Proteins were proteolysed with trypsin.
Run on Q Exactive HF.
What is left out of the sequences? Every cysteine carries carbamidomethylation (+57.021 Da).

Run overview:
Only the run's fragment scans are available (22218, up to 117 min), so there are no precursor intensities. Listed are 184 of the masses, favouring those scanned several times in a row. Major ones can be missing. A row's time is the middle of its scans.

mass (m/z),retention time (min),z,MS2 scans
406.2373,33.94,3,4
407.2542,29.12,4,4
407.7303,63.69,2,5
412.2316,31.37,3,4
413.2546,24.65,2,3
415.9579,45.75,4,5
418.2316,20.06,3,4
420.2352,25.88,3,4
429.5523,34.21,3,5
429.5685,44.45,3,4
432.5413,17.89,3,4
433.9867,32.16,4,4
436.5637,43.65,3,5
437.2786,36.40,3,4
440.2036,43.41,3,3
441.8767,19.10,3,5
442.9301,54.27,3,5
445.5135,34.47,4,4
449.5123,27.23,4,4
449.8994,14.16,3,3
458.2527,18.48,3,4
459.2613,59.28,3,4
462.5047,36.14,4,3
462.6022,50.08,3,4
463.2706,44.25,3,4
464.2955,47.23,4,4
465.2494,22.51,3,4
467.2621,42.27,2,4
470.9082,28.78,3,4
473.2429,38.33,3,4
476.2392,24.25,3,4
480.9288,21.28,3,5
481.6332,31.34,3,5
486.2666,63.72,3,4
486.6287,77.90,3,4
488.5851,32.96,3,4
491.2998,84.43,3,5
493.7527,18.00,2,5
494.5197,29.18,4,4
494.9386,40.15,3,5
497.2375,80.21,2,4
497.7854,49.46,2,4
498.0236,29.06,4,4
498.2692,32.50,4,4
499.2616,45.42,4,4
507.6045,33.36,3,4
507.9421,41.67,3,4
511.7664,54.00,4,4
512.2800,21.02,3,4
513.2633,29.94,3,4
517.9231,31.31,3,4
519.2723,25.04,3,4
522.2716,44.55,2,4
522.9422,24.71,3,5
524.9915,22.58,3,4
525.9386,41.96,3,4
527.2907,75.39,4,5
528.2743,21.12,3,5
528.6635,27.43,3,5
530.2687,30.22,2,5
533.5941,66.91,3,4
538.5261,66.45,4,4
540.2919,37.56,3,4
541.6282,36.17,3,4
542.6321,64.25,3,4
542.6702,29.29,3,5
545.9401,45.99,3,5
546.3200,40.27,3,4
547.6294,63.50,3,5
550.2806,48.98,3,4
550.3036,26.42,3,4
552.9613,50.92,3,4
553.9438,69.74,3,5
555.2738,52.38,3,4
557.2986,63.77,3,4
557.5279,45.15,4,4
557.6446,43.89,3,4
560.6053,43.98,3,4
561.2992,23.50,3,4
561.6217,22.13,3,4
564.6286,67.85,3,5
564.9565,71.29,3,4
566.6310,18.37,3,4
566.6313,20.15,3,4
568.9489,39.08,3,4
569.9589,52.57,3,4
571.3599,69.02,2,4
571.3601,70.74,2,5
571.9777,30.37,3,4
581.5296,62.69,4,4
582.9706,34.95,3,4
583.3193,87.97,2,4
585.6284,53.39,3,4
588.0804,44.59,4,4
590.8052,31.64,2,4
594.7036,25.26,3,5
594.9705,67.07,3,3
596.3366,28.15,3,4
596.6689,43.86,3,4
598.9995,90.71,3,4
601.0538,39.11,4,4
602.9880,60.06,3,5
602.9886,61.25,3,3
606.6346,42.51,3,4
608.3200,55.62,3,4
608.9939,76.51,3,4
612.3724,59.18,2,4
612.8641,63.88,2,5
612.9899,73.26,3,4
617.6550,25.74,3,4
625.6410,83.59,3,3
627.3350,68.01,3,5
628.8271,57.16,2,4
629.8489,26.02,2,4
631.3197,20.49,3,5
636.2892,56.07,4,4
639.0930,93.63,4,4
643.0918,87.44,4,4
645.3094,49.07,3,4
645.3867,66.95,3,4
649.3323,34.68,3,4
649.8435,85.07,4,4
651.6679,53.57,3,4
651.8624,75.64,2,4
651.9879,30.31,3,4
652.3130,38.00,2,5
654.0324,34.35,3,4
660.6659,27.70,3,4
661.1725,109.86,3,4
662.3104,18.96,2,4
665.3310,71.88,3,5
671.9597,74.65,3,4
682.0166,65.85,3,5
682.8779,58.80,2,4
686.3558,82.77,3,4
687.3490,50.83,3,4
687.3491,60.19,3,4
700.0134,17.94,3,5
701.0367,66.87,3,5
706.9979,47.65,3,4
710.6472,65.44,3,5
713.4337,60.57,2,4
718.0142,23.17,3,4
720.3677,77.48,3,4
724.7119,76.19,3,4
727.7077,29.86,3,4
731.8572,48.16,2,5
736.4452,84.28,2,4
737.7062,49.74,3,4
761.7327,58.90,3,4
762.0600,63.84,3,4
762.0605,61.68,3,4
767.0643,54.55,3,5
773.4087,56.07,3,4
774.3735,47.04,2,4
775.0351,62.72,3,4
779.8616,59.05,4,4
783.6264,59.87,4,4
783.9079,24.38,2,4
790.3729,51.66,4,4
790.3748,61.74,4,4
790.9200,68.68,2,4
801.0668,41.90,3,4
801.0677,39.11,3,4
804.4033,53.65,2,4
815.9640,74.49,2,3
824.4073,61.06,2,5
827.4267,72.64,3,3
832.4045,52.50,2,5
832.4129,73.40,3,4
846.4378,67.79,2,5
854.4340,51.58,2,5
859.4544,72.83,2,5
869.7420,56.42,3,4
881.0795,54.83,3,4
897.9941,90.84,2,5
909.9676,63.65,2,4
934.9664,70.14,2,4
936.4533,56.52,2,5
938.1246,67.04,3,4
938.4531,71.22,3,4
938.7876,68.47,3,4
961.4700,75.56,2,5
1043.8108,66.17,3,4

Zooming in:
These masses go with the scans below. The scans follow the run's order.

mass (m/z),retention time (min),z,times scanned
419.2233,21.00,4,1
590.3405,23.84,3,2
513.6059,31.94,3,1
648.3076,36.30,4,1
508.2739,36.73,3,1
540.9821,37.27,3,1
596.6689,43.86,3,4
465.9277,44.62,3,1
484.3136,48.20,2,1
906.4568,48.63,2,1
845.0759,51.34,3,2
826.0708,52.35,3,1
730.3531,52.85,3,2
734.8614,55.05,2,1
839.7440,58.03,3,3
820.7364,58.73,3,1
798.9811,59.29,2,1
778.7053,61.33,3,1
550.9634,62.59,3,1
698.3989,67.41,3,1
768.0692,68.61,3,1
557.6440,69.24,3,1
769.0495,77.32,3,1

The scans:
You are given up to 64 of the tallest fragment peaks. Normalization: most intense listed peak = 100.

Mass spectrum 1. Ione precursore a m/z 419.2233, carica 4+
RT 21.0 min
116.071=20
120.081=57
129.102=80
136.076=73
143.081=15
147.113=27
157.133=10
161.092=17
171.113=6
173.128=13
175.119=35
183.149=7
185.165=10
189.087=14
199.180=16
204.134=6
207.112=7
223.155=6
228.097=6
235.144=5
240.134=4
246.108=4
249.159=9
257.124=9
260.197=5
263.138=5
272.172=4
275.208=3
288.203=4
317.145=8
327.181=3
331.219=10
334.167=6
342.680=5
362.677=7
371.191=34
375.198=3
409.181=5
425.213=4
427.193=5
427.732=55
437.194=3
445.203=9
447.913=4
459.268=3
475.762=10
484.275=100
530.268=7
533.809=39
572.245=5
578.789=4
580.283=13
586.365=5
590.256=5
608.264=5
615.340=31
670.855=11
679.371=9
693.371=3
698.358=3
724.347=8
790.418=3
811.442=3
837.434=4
Best match: STGAQYVILGHSERR
Confidence: 99%
What each peak is: 484.275 is y8 2+; 136.076 is immonium Y; 427.732 is y7 2+; 533.809 is y9 2+; 175.119 is y1; 371.191 is y6 2+; 615.340 is y10 2+; 161.092 is a2; 189.087 is b2; 670.855 is y11-NH3 2+; 475.762 is y8-NH3 2+; 331.219 is y2; 679.371 is y11 2+; 445.203 is b5; 257.124 is internal GAQ; 724.347 is y6-NH3; 317.145 is b4; 530.268 is y4-NH3; 362.677 is y6-NH3 2+; 334.167 is y5-NH3 2+; 228.097 is b3-H2O; 171.113 is internal LG; 608.264 is b6; 342.680 is y5 2+; 427.193 is b5-H2O; 235.144 is internal YV-CO; 263.138 is internal YV; 590.256 is b6-H2O; 246.108 is b3; 837.434 is y7-NH3

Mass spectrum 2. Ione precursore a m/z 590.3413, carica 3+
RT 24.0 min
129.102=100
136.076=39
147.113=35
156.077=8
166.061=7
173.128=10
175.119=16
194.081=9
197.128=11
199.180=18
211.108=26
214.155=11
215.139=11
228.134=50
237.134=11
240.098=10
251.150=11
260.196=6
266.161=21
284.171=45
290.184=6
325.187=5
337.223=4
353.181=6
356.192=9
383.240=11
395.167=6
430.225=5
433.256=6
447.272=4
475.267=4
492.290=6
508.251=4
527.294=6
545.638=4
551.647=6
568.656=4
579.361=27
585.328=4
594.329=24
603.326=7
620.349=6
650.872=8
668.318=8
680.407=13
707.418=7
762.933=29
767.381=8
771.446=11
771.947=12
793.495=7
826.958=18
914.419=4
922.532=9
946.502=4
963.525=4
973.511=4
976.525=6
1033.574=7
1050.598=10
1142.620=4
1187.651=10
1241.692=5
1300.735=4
Best match: no peptide assigned

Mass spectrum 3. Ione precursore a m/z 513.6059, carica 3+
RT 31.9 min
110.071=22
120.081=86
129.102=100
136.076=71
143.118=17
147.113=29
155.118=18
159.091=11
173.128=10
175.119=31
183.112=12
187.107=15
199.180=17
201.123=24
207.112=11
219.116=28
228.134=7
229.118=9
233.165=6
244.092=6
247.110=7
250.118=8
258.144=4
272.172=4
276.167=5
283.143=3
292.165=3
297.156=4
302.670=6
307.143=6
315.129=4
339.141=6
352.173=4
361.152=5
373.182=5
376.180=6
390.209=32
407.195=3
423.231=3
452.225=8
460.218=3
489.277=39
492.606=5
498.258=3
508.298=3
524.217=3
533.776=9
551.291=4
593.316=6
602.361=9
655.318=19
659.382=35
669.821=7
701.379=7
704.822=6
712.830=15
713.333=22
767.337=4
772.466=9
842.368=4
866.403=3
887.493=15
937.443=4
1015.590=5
Best match: M[+15.9949]VNYKDLGLVNTR
Confidence: 99%
What each peak is: 136.076 is immonium Y; 489.277 is y4; 659.382 is y6; 390.209 is y3; 175.119 is y1; 219.116 is a2; 887.493 is y8; 183.112 is b2-CH4SO; 772.466 is y7; 602.361 is y5; 247.110 is b2; 276.167 is y2; 373.182 is y3-NH3; 1015.590 is y9; 361.152 is b3; 937.443 is b8; 297.156 is b3-CH4SO; 767.337 is b6; 508.298 is y9 2+; 407.195 is internal YKD; 524.217 is b4; 460.218 is b8-H2O 2+

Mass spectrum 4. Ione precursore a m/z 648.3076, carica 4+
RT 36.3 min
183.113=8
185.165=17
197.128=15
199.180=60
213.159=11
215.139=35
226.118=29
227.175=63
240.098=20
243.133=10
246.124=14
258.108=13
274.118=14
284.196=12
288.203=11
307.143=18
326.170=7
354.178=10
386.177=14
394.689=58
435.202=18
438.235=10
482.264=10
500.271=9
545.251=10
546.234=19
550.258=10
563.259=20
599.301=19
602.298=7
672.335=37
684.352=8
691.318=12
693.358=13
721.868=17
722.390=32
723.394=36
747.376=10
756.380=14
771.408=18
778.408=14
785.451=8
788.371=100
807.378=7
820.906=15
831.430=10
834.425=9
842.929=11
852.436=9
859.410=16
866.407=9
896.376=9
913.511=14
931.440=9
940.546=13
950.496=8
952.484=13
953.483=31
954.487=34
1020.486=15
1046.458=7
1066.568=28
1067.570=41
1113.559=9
Best match: EIKEISGYTHGIGWCAPQQGACK
Confidence: 90%
What each peak is: 788.371 is y7; 394.689 is y7 2+; 215.139 is a2; 563.259 is y5; 546.234 is y5-NH3; 599.301 is b11-H2O 2+; 435.202 is y4; 307.143 is y2; 859.410 is y8; 386.177 is y7-NH3 2+; 693.358 is b13 2+; 691.318 is y6; 243.133 is b2; 354.178 is internal PQQ; 482.264 is b4-H2O; 500.271 is b4; 866.407 is b15 2+; 684.352 is b13-H2O 2+

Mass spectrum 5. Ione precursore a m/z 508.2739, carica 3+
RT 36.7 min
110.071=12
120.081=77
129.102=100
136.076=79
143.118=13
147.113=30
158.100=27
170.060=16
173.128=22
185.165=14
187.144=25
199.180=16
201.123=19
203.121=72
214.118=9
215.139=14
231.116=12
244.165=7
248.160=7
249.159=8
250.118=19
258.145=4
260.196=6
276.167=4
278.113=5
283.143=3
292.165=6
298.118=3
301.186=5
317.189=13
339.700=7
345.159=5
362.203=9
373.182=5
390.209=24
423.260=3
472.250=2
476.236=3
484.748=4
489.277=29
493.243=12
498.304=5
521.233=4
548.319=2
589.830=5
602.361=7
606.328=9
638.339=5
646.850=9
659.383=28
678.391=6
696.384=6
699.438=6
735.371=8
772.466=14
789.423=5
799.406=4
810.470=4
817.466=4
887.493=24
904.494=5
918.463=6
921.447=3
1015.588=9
Relative to scan 3, this peptide measures about 16.00 Da lighter. The peaks in common include that scan's y2, y3, y4, y5, y6, y7, y8 and y9. Moved by the same mass: scan 3's b2 to 231.116, b3 to 345.159, b8 to 921.447.
Best match: MVNYKDLGLVNTR
Confidence: 99%
What each peak is: 136.076 is immonium Y; 203.121 is a2; 489.277 is y4; 659.383 is y6; 887.493 is y8; 390.209 is y3; 772.466 is y7; 231.116 is b2; 1015.588 is y9; 646.850 is y11 2+; 602.361 is y5; 696.384 is y12 2+; 638.339 is y11-NH3 2+; 345.159 is b3; 373.182 is y3-NH3; 589.830 is y10 2+; 276.167 is y2; 521.233 is internal NYKD; 921.447 is b8; 472.250 is y4-NH3

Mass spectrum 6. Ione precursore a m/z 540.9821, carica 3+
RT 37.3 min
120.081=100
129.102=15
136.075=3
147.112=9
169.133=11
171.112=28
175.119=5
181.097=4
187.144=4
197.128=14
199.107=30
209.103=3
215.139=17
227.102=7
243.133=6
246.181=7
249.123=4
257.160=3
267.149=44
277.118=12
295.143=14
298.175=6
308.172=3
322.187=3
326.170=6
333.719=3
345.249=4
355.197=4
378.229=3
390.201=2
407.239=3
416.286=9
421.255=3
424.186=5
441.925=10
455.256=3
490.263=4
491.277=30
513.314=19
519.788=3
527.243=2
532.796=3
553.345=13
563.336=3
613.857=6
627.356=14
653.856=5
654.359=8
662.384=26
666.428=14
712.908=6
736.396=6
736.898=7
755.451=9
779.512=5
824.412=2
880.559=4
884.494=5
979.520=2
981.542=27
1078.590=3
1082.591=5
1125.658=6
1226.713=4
Best match: VPTPTGSTTILHAVVK
Confidence: 99%
What each peak is: 662.384 is y13 2+; 129.102 is y1-H2O; 666.428 is y6; 197.128 is b2; 553.345 is y5; 169.133 is a2; 441.925 is y13 3+; 147.112 is y1; 416.286 is y4; 246.181 is y2; 712.908 is y14 2+; 613.857 is y12 2+; 1125.658 is y11; 298.175 is b3; 779.512 is y7; 1226.713 is y12; 345.249 is y3; 880.559 is y8; 308.172 is internal HAV; 407.239 is internal HAVV; 333.719 is y6 2+; 322.187 is internal LHA; 563.336 is y11 2+; 421.255 is internal LHAV; 824.412 is b9-H2O
Likely co-fragmented peptide: FFEITPEKNPQLR, charge 3, m/z 540.29; its peaks: 175.119 is y1; 295.143 is b2; 424.186 is b3; 513.314 is y4; 627.356 is y5; 755.451 is y6; 884.494 is y7; 981.542 is y8; 1082.591 is y9

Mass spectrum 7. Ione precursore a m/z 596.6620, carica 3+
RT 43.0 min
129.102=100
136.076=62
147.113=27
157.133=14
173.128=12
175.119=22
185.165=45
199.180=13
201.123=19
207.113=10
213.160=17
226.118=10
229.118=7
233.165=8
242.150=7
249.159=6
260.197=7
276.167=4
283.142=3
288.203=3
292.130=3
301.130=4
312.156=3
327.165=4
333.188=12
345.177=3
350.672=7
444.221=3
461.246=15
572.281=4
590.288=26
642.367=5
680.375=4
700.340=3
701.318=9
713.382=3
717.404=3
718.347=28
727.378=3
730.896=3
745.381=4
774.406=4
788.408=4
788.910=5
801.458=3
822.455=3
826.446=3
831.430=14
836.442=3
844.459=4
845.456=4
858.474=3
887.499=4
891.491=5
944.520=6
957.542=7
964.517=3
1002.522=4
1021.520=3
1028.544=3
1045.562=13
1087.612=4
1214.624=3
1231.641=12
Best match: VLDTKWTLLQEQGTR
Confidence: 99%
What each peak is: 185.165 is a2; 718.347 is y6; 590.288 is y5; 175.119 is y1; 201.123 is internal LD-CO; 213.160 is b2; 461.246 is y4; 831.430 is y7; 1045.562 is y9; 333.188 is y3; 1231.641 is y10; 701.318 is y6-NH3; 229.118 is internal LD; 242.150 is internal LQ; 350.672 is y6-H2O 2+; 957.542 is b8; 944.520 is y8; 788.910 is y13 2+ isotope; 680.375 is y11 2+; 788.408 is y13 2+; 572.281 is y5-H2O; 327.165 is internal DTK-H2O; 844.459 is b7; 276.167 is y2; 444.221 is y4-NH3; 1214.624 is y10-NH3; 345.177 is internal DTK; 836.442 is y14-NH3 2+; 700.340 is y6-H2O; 826.446 is b7-H2O; 730.896 is y12 2+; 1028.544 is y9-NH3

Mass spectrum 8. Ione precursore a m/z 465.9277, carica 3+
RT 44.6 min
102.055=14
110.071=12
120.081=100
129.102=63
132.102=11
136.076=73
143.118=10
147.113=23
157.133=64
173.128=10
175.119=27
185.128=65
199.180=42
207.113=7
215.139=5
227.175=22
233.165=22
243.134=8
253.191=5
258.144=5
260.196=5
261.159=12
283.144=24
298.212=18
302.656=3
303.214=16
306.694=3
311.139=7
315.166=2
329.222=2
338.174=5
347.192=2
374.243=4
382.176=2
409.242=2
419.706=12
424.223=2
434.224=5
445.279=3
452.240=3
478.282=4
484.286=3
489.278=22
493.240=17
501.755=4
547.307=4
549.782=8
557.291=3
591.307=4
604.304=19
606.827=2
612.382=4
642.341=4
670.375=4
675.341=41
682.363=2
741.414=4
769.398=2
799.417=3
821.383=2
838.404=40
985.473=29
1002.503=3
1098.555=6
Best match: IALLFYADGEKR
Confidence: 99%
What each peak is: 120.081 is immonium F; 136.076 is immonium Y; 185.128 is b2; 157.133 is a2; 199.180 is internal LL-CO; 675.341 is y6; 838.404 is y7; 985.473 is y8; 175.119 is y1; 283.144 is internal FY-CO; 489.278 is y4; 227.175 is internal LL; 233.165 is internal LF-CO; 604.304 is y5; 298.212 is b3; 493.240 is y8 2+; 303.214 is y2; 102.055 is immonium E; 261.159 is internal LF; 419.706 is y7 2+; 549.782 is y9 2+; 311.139 is internal FY; 1098.555 is y9; 338.174 is y6 2+; 258.144 is internal EK; 374.243 is internal LLF; 445.279 is internal ALLF; 302.656 is y5 2+; 424.223 is internal LFY; 821.383 is y7-NH3; 315.166 is internal GEK; 382.176 is internal FYA

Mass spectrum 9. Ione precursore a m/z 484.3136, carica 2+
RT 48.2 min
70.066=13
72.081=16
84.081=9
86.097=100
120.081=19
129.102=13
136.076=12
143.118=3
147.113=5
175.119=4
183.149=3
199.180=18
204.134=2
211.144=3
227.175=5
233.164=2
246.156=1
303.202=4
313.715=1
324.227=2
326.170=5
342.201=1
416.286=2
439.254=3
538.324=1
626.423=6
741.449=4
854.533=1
Best match: ILDPLIVGK
Confidence: 99%
What each peak is: 86.097 is immonium L/I; 199.180 is a2; 72.081 is immonium V; 129.102 is y1-H2O; 70.066 is immonium P; 84.081 is immonium K-NH3; 626.423 is y6; 147.113 is y1; 326.170 is internal LDP; 227.175 is b2; 303.202 is y3; 741.449 is y7; 211.144 is internal PL; 439.254 is b4; 183.149 is internal PL-CO; 204.134 is y2; 416.286 is y4; 324.227 is internal PLI; 854.533 is y8; 313.715 is y6 2+; 342.201 is b3

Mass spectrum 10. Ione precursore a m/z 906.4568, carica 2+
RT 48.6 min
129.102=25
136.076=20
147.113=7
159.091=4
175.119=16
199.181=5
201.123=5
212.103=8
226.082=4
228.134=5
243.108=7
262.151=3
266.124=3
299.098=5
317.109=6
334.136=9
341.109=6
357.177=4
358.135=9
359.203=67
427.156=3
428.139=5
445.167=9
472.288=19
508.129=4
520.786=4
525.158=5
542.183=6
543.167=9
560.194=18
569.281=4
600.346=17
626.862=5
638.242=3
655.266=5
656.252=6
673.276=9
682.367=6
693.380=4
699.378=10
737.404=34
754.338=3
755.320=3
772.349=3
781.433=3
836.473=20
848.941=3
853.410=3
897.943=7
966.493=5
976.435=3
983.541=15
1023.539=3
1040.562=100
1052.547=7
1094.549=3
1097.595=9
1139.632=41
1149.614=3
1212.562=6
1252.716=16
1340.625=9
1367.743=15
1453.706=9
Best match: DSNQDLVGFVHQIPSR
Confidence: 99%
What each peak is: 1040.562 is y9; 359.203 is y3; 1139.632 is y10; 737.404 is y6; 836.473 is y7; 472.288 is y4; 560.194 is b5; 600.346 is y5; 175.119 is y1; 1252.716 is y11; 983.541 is y8; 1367.743 is y12; 445.167 is b4; 1453.706 is b13; 358.135 is internal NQD; 673.276 is b6; 543.167 is b5-NH3; 1340.625 is b12; 243.108 is internal NQ; 897.943 is parent-NH3 2+; 542.183 is b5-H2O; 1212.562 is b11; 656.252 is b6-NH3; 317.109 is b3; 299.098 is b3-H2O; 428.139 is b4-NH3; 626.862 is y11 2+; 655.266 is b6-H2O; 520.786 is y9 2+; 357.177 is internal QDL; 1023.539 is y9-NH3; 262.151 is y2; 848.941 is y15 2+; 755.320 is b7-NH3; 427.156 is b4-H2O; 266.124 is internal HQ; 772.349 is b7; 754.338 is b7-H2O; 976.435 is b9

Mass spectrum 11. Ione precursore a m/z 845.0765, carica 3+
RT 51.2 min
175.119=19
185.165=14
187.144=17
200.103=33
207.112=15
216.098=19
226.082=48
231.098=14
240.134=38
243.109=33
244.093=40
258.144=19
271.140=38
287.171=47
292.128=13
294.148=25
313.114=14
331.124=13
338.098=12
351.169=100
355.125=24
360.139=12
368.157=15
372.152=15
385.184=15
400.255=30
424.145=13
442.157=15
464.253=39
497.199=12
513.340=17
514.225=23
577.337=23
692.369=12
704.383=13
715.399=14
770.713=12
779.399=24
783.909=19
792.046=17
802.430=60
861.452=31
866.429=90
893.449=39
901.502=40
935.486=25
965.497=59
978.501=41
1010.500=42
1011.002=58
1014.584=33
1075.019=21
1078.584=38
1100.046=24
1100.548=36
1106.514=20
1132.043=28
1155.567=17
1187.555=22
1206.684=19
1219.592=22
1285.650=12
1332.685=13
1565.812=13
Best match: AAQNESFGYTEEKLVSSDIIGM[+15.9949]K
Confidence: 99%
What each peak is: 351.169 is y3; 866.429 is y8; 802.430 is y8-CH4SO; 965.497 is y9; 1011.002 is y18 2+ isotope; 226.082 is internal NE-H2O; 287.171 is y3-CH4SO; 1010.500 is y18 2+; 978.501 is y18-CH4SO 2+; 244.093 is internal NE; 901.502 is y9-CH4SO; 893.449 is y16 2+; 464.253 is y4; 271.140 is b3; 240.134 is internal EK-H2O; 1078.584 is y10; 1100.548 is y20-CH4SO 2+ isotope; 243.109 is internal QN; 1014.584 is y10-CH4SO; 200.103 is internal AQ; 861.452 is y16-CH4SO 2+; 400.255 is y4-CH4SO; 1132.043 is y20 2+; 294.148 is y2; 1100.046 is y20-CH4SO 2+; 779.399 is y7; 577.337 is y5; 514.225 is b5; 1187.555 is y21-NH3 2+; 1075.019 is y19 2+; 258.144 is internal EK; 1206.684 is y11; 216.098 is internal NE-CO; 513.340 is y5-CH4SO; 372.152 is internal QNE; 385.184 is b4; 368.157 is b4-NH3; 231.098 is internal TE; 313.114 is internal NES-H2O; 715.399 is y7-CH4SO; 331.124 is internal NES; 1565.812 is y14; 292.128 is internal SFG; 497.199 is b5-NH3; 360.139 is internal TEE; 692.369 is y6

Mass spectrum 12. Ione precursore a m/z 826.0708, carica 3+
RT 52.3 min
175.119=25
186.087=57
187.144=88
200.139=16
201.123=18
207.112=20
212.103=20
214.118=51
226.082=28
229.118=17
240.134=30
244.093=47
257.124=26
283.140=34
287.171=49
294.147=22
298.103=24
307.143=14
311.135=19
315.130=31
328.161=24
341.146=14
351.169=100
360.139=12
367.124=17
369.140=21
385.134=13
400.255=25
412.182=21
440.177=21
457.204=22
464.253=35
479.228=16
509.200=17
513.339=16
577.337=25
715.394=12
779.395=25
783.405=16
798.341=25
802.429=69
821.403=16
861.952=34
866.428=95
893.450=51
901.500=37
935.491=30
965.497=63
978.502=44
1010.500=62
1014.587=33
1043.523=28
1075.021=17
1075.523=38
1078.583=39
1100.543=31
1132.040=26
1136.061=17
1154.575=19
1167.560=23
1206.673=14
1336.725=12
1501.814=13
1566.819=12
Best match: AAANESFGYTEEKLVSSDIIGM[+15.9949]K
Confidence: 99%
What each peak is: 351.169 is y3; 866.428 is y8; 802.429 is y8-CH4SO; 965.497 is y9; 1010.500 is y18 2+; 214.118 is b3; 893.450 is y16 2+; 287.171 is y3-CH4SO; 978.502 is y18-CH4SO 2+; 1078.583 is y10; 1075.523 is y19 2+ isotope; 901.500 is y9-CH4SO; 464.253 is y4; 1014.587 is y10-CH4SO; 315.130 is internal ANE; 1132.040 is y20 2+; 257.124 is internal AAN; 577.337 is y5; 400.255 is y4-CH4SO; 779.395 is y7; 328.161 is b4; 1167.560 is y21 2+; 457.204 is b5; 294.147 is y2; 440.177 is b5-NH3; 311.135 is b4-NH3; 1075.021 is y19 2+; 513.339 is y5-CH4SO; 783.405 is y14 2+; 1206.673 is y11; 1501.814 is y14-CH4SO; 715.394 is y7-CH4SO; 360.139 is internal TEE

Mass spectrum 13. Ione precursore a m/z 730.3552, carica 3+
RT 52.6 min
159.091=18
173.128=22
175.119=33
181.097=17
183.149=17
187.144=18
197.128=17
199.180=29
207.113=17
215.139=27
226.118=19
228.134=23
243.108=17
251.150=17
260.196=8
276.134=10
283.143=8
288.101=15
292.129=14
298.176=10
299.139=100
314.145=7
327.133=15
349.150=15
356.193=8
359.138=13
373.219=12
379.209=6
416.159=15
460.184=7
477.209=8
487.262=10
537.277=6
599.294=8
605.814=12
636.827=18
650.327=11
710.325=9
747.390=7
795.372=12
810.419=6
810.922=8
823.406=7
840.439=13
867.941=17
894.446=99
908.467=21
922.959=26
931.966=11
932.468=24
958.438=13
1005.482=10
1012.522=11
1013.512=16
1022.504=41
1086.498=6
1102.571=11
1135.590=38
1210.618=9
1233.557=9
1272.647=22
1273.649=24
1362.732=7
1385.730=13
Best match: YYQN[+0.9840]AYLHLQPFYNPTR
Confidence: 90%
Could also be: YYQ[+0.9840]NAYLHLQPFYNPTR - 5%
The site of the modification is ambiguous.
What each peak is for the leading candidate: 299.139 is a2; 894.446 is y7; 1022.504 is y8; 1135.590 is y9; 175.119 is y1; 922.959 is y15-H2O 2+; 1273.649 is y10 isotope; 932.468 is y15 2+ isotope; 1272.647 is y10; 226.118 is internal QP; 636.827 is y10 2+; 867.941 is y14 2+; 251.150 is internal LH; 327.133 is b2; 292.129 is internal YQ; 1385.730 is y11; 373.219 is y3; 650.327 is y5; 931.966 is y15 2+; 487.262 is y4; 1005.482 is y8-NH3; 356.193 is y3-NH3; 810.922 is y13 2+ isotope; 379.209 is internal HLQ; 810.419 is y13 2+

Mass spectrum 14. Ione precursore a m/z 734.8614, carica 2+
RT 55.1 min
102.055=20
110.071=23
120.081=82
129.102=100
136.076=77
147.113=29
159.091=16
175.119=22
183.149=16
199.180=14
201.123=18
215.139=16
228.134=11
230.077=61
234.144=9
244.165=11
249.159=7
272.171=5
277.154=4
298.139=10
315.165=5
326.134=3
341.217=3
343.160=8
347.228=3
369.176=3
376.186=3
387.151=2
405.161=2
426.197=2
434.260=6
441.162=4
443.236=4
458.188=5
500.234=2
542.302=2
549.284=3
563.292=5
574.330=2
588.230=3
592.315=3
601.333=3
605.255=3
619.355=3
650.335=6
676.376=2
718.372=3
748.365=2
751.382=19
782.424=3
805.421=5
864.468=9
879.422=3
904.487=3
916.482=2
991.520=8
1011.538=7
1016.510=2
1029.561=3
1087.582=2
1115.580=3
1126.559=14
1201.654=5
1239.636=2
Best match: not identified

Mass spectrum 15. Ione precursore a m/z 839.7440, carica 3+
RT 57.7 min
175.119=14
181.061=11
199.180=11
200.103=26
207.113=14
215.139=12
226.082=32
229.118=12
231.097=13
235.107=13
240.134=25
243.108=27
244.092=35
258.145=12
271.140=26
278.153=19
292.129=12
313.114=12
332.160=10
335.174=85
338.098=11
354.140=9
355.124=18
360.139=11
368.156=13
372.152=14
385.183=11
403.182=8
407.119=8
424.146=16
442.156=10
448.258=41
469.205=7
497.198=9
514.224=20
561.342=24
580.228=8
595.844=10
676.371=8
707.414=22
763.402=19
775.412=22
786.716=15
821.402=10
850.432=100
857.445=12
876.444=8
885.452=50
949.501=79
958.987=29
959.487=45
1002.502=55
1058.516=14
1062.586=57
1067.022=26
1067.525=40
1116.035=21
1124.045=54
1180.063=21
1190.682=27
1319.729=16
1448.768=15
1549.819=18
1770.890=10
Relative to scan 11, the neutral mass is about 16.00 Da lighter. Shared peaks include scan 11's b3, b4 and b5. Moved by the same mass: that scan's y2 to 278.153, y3 to 335.174, y4 to 448.258, y5 to 561.342, y6 to 676.371.
Best match: AAQNESFGYTEEKLVSSDIIGMK
Confidence: 99%
What each peak is: 850.432 is y8; 335.174 is y3; 949.501 is y9; 1062.586 is y10; 1002.502 is y18 2+; 1124.045 is y20 2+; 885.452 is y16 2+; 959.487 is y17 2+ isotope; 448.258 is y4; 1067.525 is y19 2+ isotope; 244.092 is internal NE; 226.082 is internal NE-H2O; 958.987 is y17 2+; 1190.682 is y11; 243.108 is internal QN; 271.140 is b3; 200.103 is internal AQ; 1067.022 is y19 2+; 240.134 is internal EK-H2O; 561.342 is y5; 775.412 is y14 2+; 514.224 is b5; 763.402 is y7; 278.153 is y2; 1549.819 is y14; 1319.729 is y12; 1448.768 is y13; 372.152 is internal QNE; 1058.516 is y19-NH3 2+; 207.113 is internal SF-CO; 235.107 is internal SF; 368.156 is b4-NH3; 231.097 is internal TE; 292.129 is internal SFG; 258.145 is internal EK; 229.118 is internal DI; 385.183 is b4; 360.139 is internal TEE; 595.844 is y11 2+; 497.198 is b5-NH3; 354.140 is internal QNE-H2O; 676.371 is y6; 403.182 is internal SSDI; 876.444 is y16-H2O 2+; 469.205 is internal FGYT

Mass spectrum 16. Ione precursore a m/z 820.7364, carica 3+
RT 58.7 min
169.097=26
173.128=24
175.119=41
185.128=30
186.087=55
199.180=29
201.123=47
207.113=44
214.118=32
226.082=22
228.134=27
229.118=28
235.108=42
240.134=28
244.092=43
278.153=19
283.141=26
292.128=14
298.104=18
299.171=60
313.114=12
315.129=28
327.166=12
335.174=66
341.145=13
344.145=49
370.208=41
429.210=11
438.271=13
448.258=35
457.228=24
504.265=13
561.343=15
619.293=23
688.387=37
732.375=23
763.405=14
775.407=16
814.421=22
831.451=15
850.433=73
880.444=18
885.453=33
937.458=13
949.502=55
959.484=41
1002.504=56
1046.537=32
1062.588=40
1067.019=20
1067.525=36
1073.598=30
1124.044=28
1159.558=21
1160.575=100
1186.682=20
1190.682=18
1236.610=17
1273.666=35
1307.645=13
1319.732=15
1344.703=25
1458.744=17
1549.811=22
Relative to scan 12, the neutral mass is about 16.00 Da lighter. Recurring here: scan 12's b3. Moved by the same mass: that scan's y3 to 335.174, y4 to 448.258, y5 to 561.343, y7 to 763.405, y8 to 850.433.
Best match: AAANESFGYTEEKLVSSDIIGMK
Confidence: 99%
What each peak is: 850.433 is y8; 335.174 is y3; 1002.504 is y18 2+; 949.502 is y9; 1062.588 is y10; 1067.525 is y19 2+ isotope; 448.258 is y4; 885.453 is y16 2+; 214.118 is b3; 1124.044 is y20 2+; 315.129 is internal ANE; 1549.811 is y14; 1159.558 is y21 2+; 1067.019 is y19 2+; 278.153 is y2; 1190.682 is y11; 775.407 is y14 2+; 1319.732 is y12; 561.343 is y5; 292.128 is internal SFG; 763.405 is y7

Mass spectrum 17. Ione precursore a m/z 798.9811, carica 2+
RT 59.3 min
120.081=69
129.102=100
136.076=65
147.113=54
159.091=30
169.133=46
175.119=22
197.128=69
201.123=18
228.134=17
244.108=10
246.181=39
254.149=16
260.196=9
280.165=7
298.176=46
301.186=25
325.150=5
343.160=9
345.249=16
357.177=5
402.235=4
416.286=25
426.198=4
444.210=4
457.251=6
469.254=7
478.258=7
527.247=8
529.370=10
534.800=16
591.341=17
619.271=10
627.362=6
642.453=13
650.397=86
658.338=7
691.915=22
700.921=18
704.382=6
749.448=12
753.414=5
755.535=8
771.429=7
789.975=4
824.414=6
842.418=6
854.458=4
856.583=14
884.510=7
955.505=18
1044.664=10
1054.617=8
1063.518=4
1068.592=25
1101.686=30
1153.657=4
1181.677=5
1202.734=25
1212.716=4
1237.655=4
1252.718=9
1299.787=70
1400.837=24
Best match: VPTPTGSTTILLAVVK
Confidence: 75%
What each peak is: 129.102 is y1-H2O; 650.397 is y13 2+; 1299.787 is y13; 197.128 is b2; 147.113 is y1; 169.133 is a2; 298.176 is b3; 246.181 is y2; 1101.686 is y11; 1202.734 is y12; 1068.592 is b11; 416.286 is y4; 1400.837 is y14; 691.915 is y14-H2O 2+; 700.921 is y14 2+; 955.505 is b10; 345.249 is y3; 856.583 is y8; 642.453 is y6; 749.448 is y15 2+; 529.370 is y5; 1044.664 is y10; 343.160 is internal PTGS; 1252.718 is b13; 755.535 is y7; 280.165 is b3-H2O; 824.414 is b9-H2O; 842.418 is b9; 1181.677 is b12; 357.177 is internal TPTG; 789.975 is parent-H2O 2+; 444.210 is internal PTGST

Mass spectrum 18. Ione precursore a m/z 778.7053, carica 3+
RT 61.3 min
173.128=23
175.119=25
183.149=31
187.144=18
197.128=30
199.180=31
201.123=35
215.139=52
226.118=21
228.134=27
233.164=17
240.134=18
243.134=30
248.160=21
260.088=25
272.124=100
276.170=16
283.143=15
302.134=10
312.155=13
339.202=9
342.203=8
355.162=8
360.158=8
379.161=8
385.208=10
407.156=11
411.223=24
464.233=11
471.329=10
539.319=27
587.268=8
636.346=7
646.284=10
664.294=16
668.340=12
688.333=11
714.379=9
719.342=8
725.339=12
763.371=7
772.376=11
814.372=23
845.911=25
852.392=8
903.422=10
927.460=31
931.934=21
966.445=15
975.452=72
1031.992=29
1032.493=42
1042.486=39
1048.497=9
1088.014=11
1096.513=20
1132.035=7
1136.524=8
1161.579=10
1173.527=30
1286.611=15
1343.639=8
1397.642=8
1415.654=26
Best match: AAELSGDFKELMDLCDKYTK
Confidence: 99%
What each peak is: 272.124 is b3; 975.452 is y16 2+; 215.139 is internal EL-CO; 1032.493 is y17 2+ isotope; 1042.486 is y8; 201.123 is internal LS; 927.460 is y7; 1173.527 is y9; 243.134 is internal EL; 1031.992 is y17 2+; 539.319 is y4; 1415.654 is y11; 260.088 is internal SGD; 845.911 is y13 2+; 411.223 is y3; 173.128 is internal LS-CO; 814.372 is y6; 248.160 is y2; 931.934 is y15 2+; 1096.513 is y18 2+; 276.170 is internal FK; 1286.611 is y10; 966.445 is y16-H2O 2+; 688.333 is y17 3+; 464.233 is y7 2+; 407.156 is internal SGDF; 772.376 is y12 2+; 385.208 is b4; 903.422 is y14 2+; 1161.579 is b11; 1048.497 is b10; 587.268 is y9 2+; 1397.642 is y11-H2O; 360.158 is internal LMD; 1132.035 is y19 2+; 763.371 is y12-H2O 2+

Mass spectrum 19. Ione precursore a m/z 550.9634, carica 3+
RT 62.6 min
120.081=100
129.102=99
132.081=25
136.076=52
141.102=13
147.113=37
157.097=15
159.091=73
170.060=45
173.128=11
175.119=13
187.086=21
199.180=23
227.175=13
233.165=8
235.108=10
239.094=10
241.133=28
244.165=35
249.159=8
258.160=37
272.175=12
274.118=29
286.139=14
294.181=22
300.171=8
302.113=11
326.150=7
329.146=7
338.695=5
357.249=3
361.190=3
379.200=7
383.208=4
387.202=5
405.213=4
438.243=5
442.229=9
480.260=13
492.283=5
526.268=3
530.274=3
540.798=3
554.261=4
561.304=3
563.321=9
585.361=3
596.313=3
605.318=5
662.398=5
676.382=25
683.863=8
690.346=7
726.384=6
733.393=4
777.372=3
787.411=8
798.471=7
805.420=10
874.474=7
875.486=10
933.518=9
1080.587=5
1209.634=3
Best match: WVGVEFKEPVWFK
Confidence: 99%
What each peak is: 120.081 is immonium F; 129.102 is y1-H2O; 159.091 is immonium W; 147.113 is y1; 258.160 is a2; 676.382 is y5; 294.181 is y2; 286.139 is internal GVE; 480.260 is y3; 805.420 is y6; 933.518 is y7; 787.411 is y6-H2O; 605.318 is y9 2+; 1080.587 is y8; 387.202 is internal EFK-H2O; 338.695 is y5 2+; 405.213 is internal EFK; 383.208 is internal PVW; 1209.634 is y9; 540.798 is y8 2+; 596.313 is y9-H2O 2+; 530.274 is internal PVWF

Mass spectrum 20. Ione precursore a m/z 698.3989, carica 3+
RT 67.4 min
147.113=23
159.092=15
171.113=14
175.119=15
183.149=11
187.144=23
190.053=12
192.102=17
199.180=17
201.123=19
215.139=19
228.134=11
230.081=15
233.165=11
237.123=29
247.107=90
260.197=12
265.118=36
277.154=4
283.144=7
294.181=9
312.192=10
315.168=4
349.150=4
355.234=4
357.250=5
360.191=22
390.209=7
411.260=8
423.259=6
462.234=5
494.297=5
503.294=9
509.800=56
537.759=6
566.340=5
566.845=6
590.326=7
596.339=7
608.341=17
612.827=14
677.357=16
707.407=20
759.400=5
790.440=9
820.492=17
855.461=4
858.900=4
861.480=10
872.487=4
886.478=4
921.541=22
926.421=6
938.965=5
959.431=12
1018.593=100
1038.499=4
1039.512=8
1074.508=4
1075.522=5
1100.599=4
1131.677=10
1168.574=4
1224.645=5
Best match: IPLKELSSYSIALSSITGGR selected as M+1
Confidence: 45%
Could also be: IPLKELSSYSIALSSLTGGR selected as M+1 - 45%
These differ only by I and L, which have the same mass.
What each peak is for the leading candidate: 677.357 is y7; 175.119 is y1; 612.827 is y12 2+; 183.149 is a2; 861.480 is y9; 790.440 is y8; 503.294 is y5; 590.326 is y6; 390.209 is y4; 1100.599 is b10-H2O

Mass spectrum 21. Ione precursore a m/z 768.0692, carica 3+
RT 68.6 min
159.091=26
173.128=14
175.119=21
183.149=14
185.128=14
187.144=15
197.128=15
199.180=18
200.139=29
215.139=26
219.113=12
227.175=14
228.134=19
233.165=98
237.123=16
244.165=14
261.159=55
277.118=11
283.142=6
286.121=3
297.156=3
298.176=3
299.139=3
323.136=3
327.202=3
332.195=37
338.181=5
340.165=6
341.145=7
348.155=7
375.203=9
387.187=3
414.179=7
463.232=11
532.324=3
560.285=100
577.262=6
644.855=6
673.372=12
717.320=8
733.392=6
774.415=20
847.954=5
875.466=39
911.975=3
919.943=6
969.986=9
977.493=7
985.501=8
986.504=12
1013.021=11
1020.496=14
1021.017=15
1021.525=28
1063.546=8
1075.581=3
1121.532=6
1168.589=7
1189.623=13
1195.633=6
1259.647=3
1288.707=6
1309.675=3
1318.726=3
Best match: FLAFEQTFKNSLTTLPMGGAK selected as M+1
Confidence: 99%
What each peak is: 560.285 is y6; 233.165 is a2; 261.159 is b2; 875.466 is y9; 332.195 is b3; 200.139 is y2-H2O; 1021.525 is y19 2+ isotope; 215.139 is internal LT; 774.415 is y8; 1021.017 is y19 2+; 187.144 is internal LT-CO; 197.128 is internal LT-H2O; 185.128 is internal LA; 1189.623 is y12; 219.113 is internal AF; 673.372 is y7; 277.118 is internal FE; 463.232 is y5; 985.501 is b17 2+; 348.155 is internal AFE; 414.179 is internal PMGGA; 911.975 is y17 2+; 1075.581 is y11; 286.121 is internal PMG

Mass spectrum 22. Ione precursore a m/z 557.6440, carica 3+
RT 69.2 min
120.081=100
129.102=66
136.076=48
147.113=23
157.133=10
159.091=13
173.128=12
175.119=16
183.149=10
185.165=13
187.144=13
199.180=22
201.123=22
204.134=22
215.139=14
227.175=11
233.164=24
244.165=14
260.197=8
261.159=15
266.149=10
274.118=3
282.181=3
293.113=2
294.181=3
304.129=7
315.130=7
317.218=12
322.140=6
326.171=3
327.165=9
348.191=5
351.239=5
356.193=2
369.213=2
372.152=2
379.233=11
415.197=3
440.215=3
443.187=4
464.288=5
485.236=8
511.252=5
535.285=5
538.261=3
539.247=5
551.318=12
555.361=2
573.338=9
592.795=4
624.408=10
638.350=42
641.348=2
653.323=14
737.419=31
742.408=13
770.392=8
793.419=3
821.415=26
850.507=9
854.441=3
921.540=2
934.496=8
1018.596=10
Best match: LGANEAPPAIVSSFLGK
Confidence: 99%
What each peak is: 120.081 is immonium F; 129.102 is y1-H2O; 638.350 is y6; 737.419 is y7; 821.415 is b9; 233.164 is internal FL-CO; 147.113 is y1; 204.134 is y2; 261.159 is internal FL; 653.323 is b7; 551.318 is y5; 317.218 is y3; 379.233 is internal PPAI; 266.149 is internal APP; 1018.596 is y10; 850.507 is y8; 485.236 is b5; 934.496 is b10; 304.129 is internal SSF-H2O; 315.130 is internal ANE; 322.140 is internal SSF; 539.247 is b6-NH3; 464.288 is y4; 348.191 is internal SFL; 282.181 is internal PAI; 793.419 is a9; 538.261 is b6-H2O; 921.540 is y9; 369.213 is y7 2+; 356.193 is b4; 372.152 is internal GANE

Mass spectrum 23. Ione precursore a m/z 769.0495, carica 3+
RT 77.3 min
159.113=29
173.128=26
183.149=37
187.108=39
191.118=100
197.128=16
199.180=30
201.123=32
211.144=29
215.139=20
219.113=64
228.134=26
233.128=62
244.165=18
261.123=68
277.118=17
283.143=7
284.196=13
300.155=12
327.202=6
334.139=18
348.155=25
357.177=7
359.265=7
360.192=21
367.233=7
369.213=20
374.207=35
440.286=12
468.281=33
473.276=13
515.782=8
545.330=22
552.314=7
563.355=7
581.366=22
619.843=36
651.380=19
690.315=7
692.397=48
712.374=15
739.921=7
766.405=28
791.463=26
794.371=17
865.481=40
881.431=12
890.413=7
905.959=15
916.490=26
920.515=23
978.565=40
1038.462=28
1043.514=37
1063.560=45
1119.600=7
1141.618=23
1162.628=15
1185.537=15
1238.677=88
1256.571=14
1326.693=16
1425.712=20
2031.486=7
Best match: AFEFTNRGDFAQEVFGELVK selected as M+1
Confidence: 99%
What each peak is: 191.118 is a2; 219.113 is b2; 692.397 is y6; 1043.514 is y18 2+; 1038.462 is b9; 791.463 is y7; 348.155 is b3; 920.515 is y8; 545.330 is y5; 334.139 is internal DFA; 1185.537 is b10; 1256.571 is b11; 300.155 is internal GEL; 515.782 is y9-H2O 2+; 1119.600 is y10; 359.265 is y3; 357.177 is internal QEV

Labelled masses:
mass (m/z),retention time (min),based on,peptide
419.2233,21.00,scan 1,STGAQYVILGHSERR
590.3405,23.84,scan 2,unlabelled
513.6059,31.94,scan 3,M[+15.9949]VNYKDLGLVNTR
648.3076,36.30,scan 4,EIKEISGYTHGIGWCAPQQGACK
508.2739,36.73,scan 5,MVNYKDLGLVNTR
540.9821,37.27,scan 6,VPTPTGSTTILHAVVK
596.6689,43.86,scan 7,VLDTKWTLLQEQGTR
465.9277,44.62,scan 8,IALLFYADGEKR
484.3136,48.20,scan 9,ILDPLIVGK
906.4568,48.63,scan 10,DSNQDLVGFVHQIPSR
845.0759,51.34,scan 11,AAQNESFGYTEEKLVSSDIIGM[+15.9949]K
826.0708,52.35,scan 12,AAANESFGYTEEKLVSSDIIGM[+15.9949]K
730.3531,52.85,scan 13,YYQN[+0.9840]AYLHLQPFYNPTR (site uncertain)
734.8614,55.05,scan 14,unlabelled
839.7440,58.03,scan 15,AAQNESFGYTEEKLVSSDIIGMK
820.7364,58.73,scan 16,AAANESFGYTEEKLVSSDIIGMK
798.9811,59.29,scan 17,VPTPTGSTTILLAVVK (uncertain)
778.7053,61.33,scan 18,AAELSGDFKELMDLCDKYTK
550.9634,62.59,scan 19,WVGVEFKEPVWFK
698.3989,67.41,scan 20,IPLKELSSYSIALSSITGGR selected as M+1 (I or L uncertain)
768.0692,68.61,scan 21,FLAFEQTFKNSLTTLPMGGAK selected as M+1
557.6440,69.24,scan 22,LGANEAPPAIVSSFLGK
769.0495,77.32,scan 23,AFEFTNRGDFAQEVFGELVK selected as M+1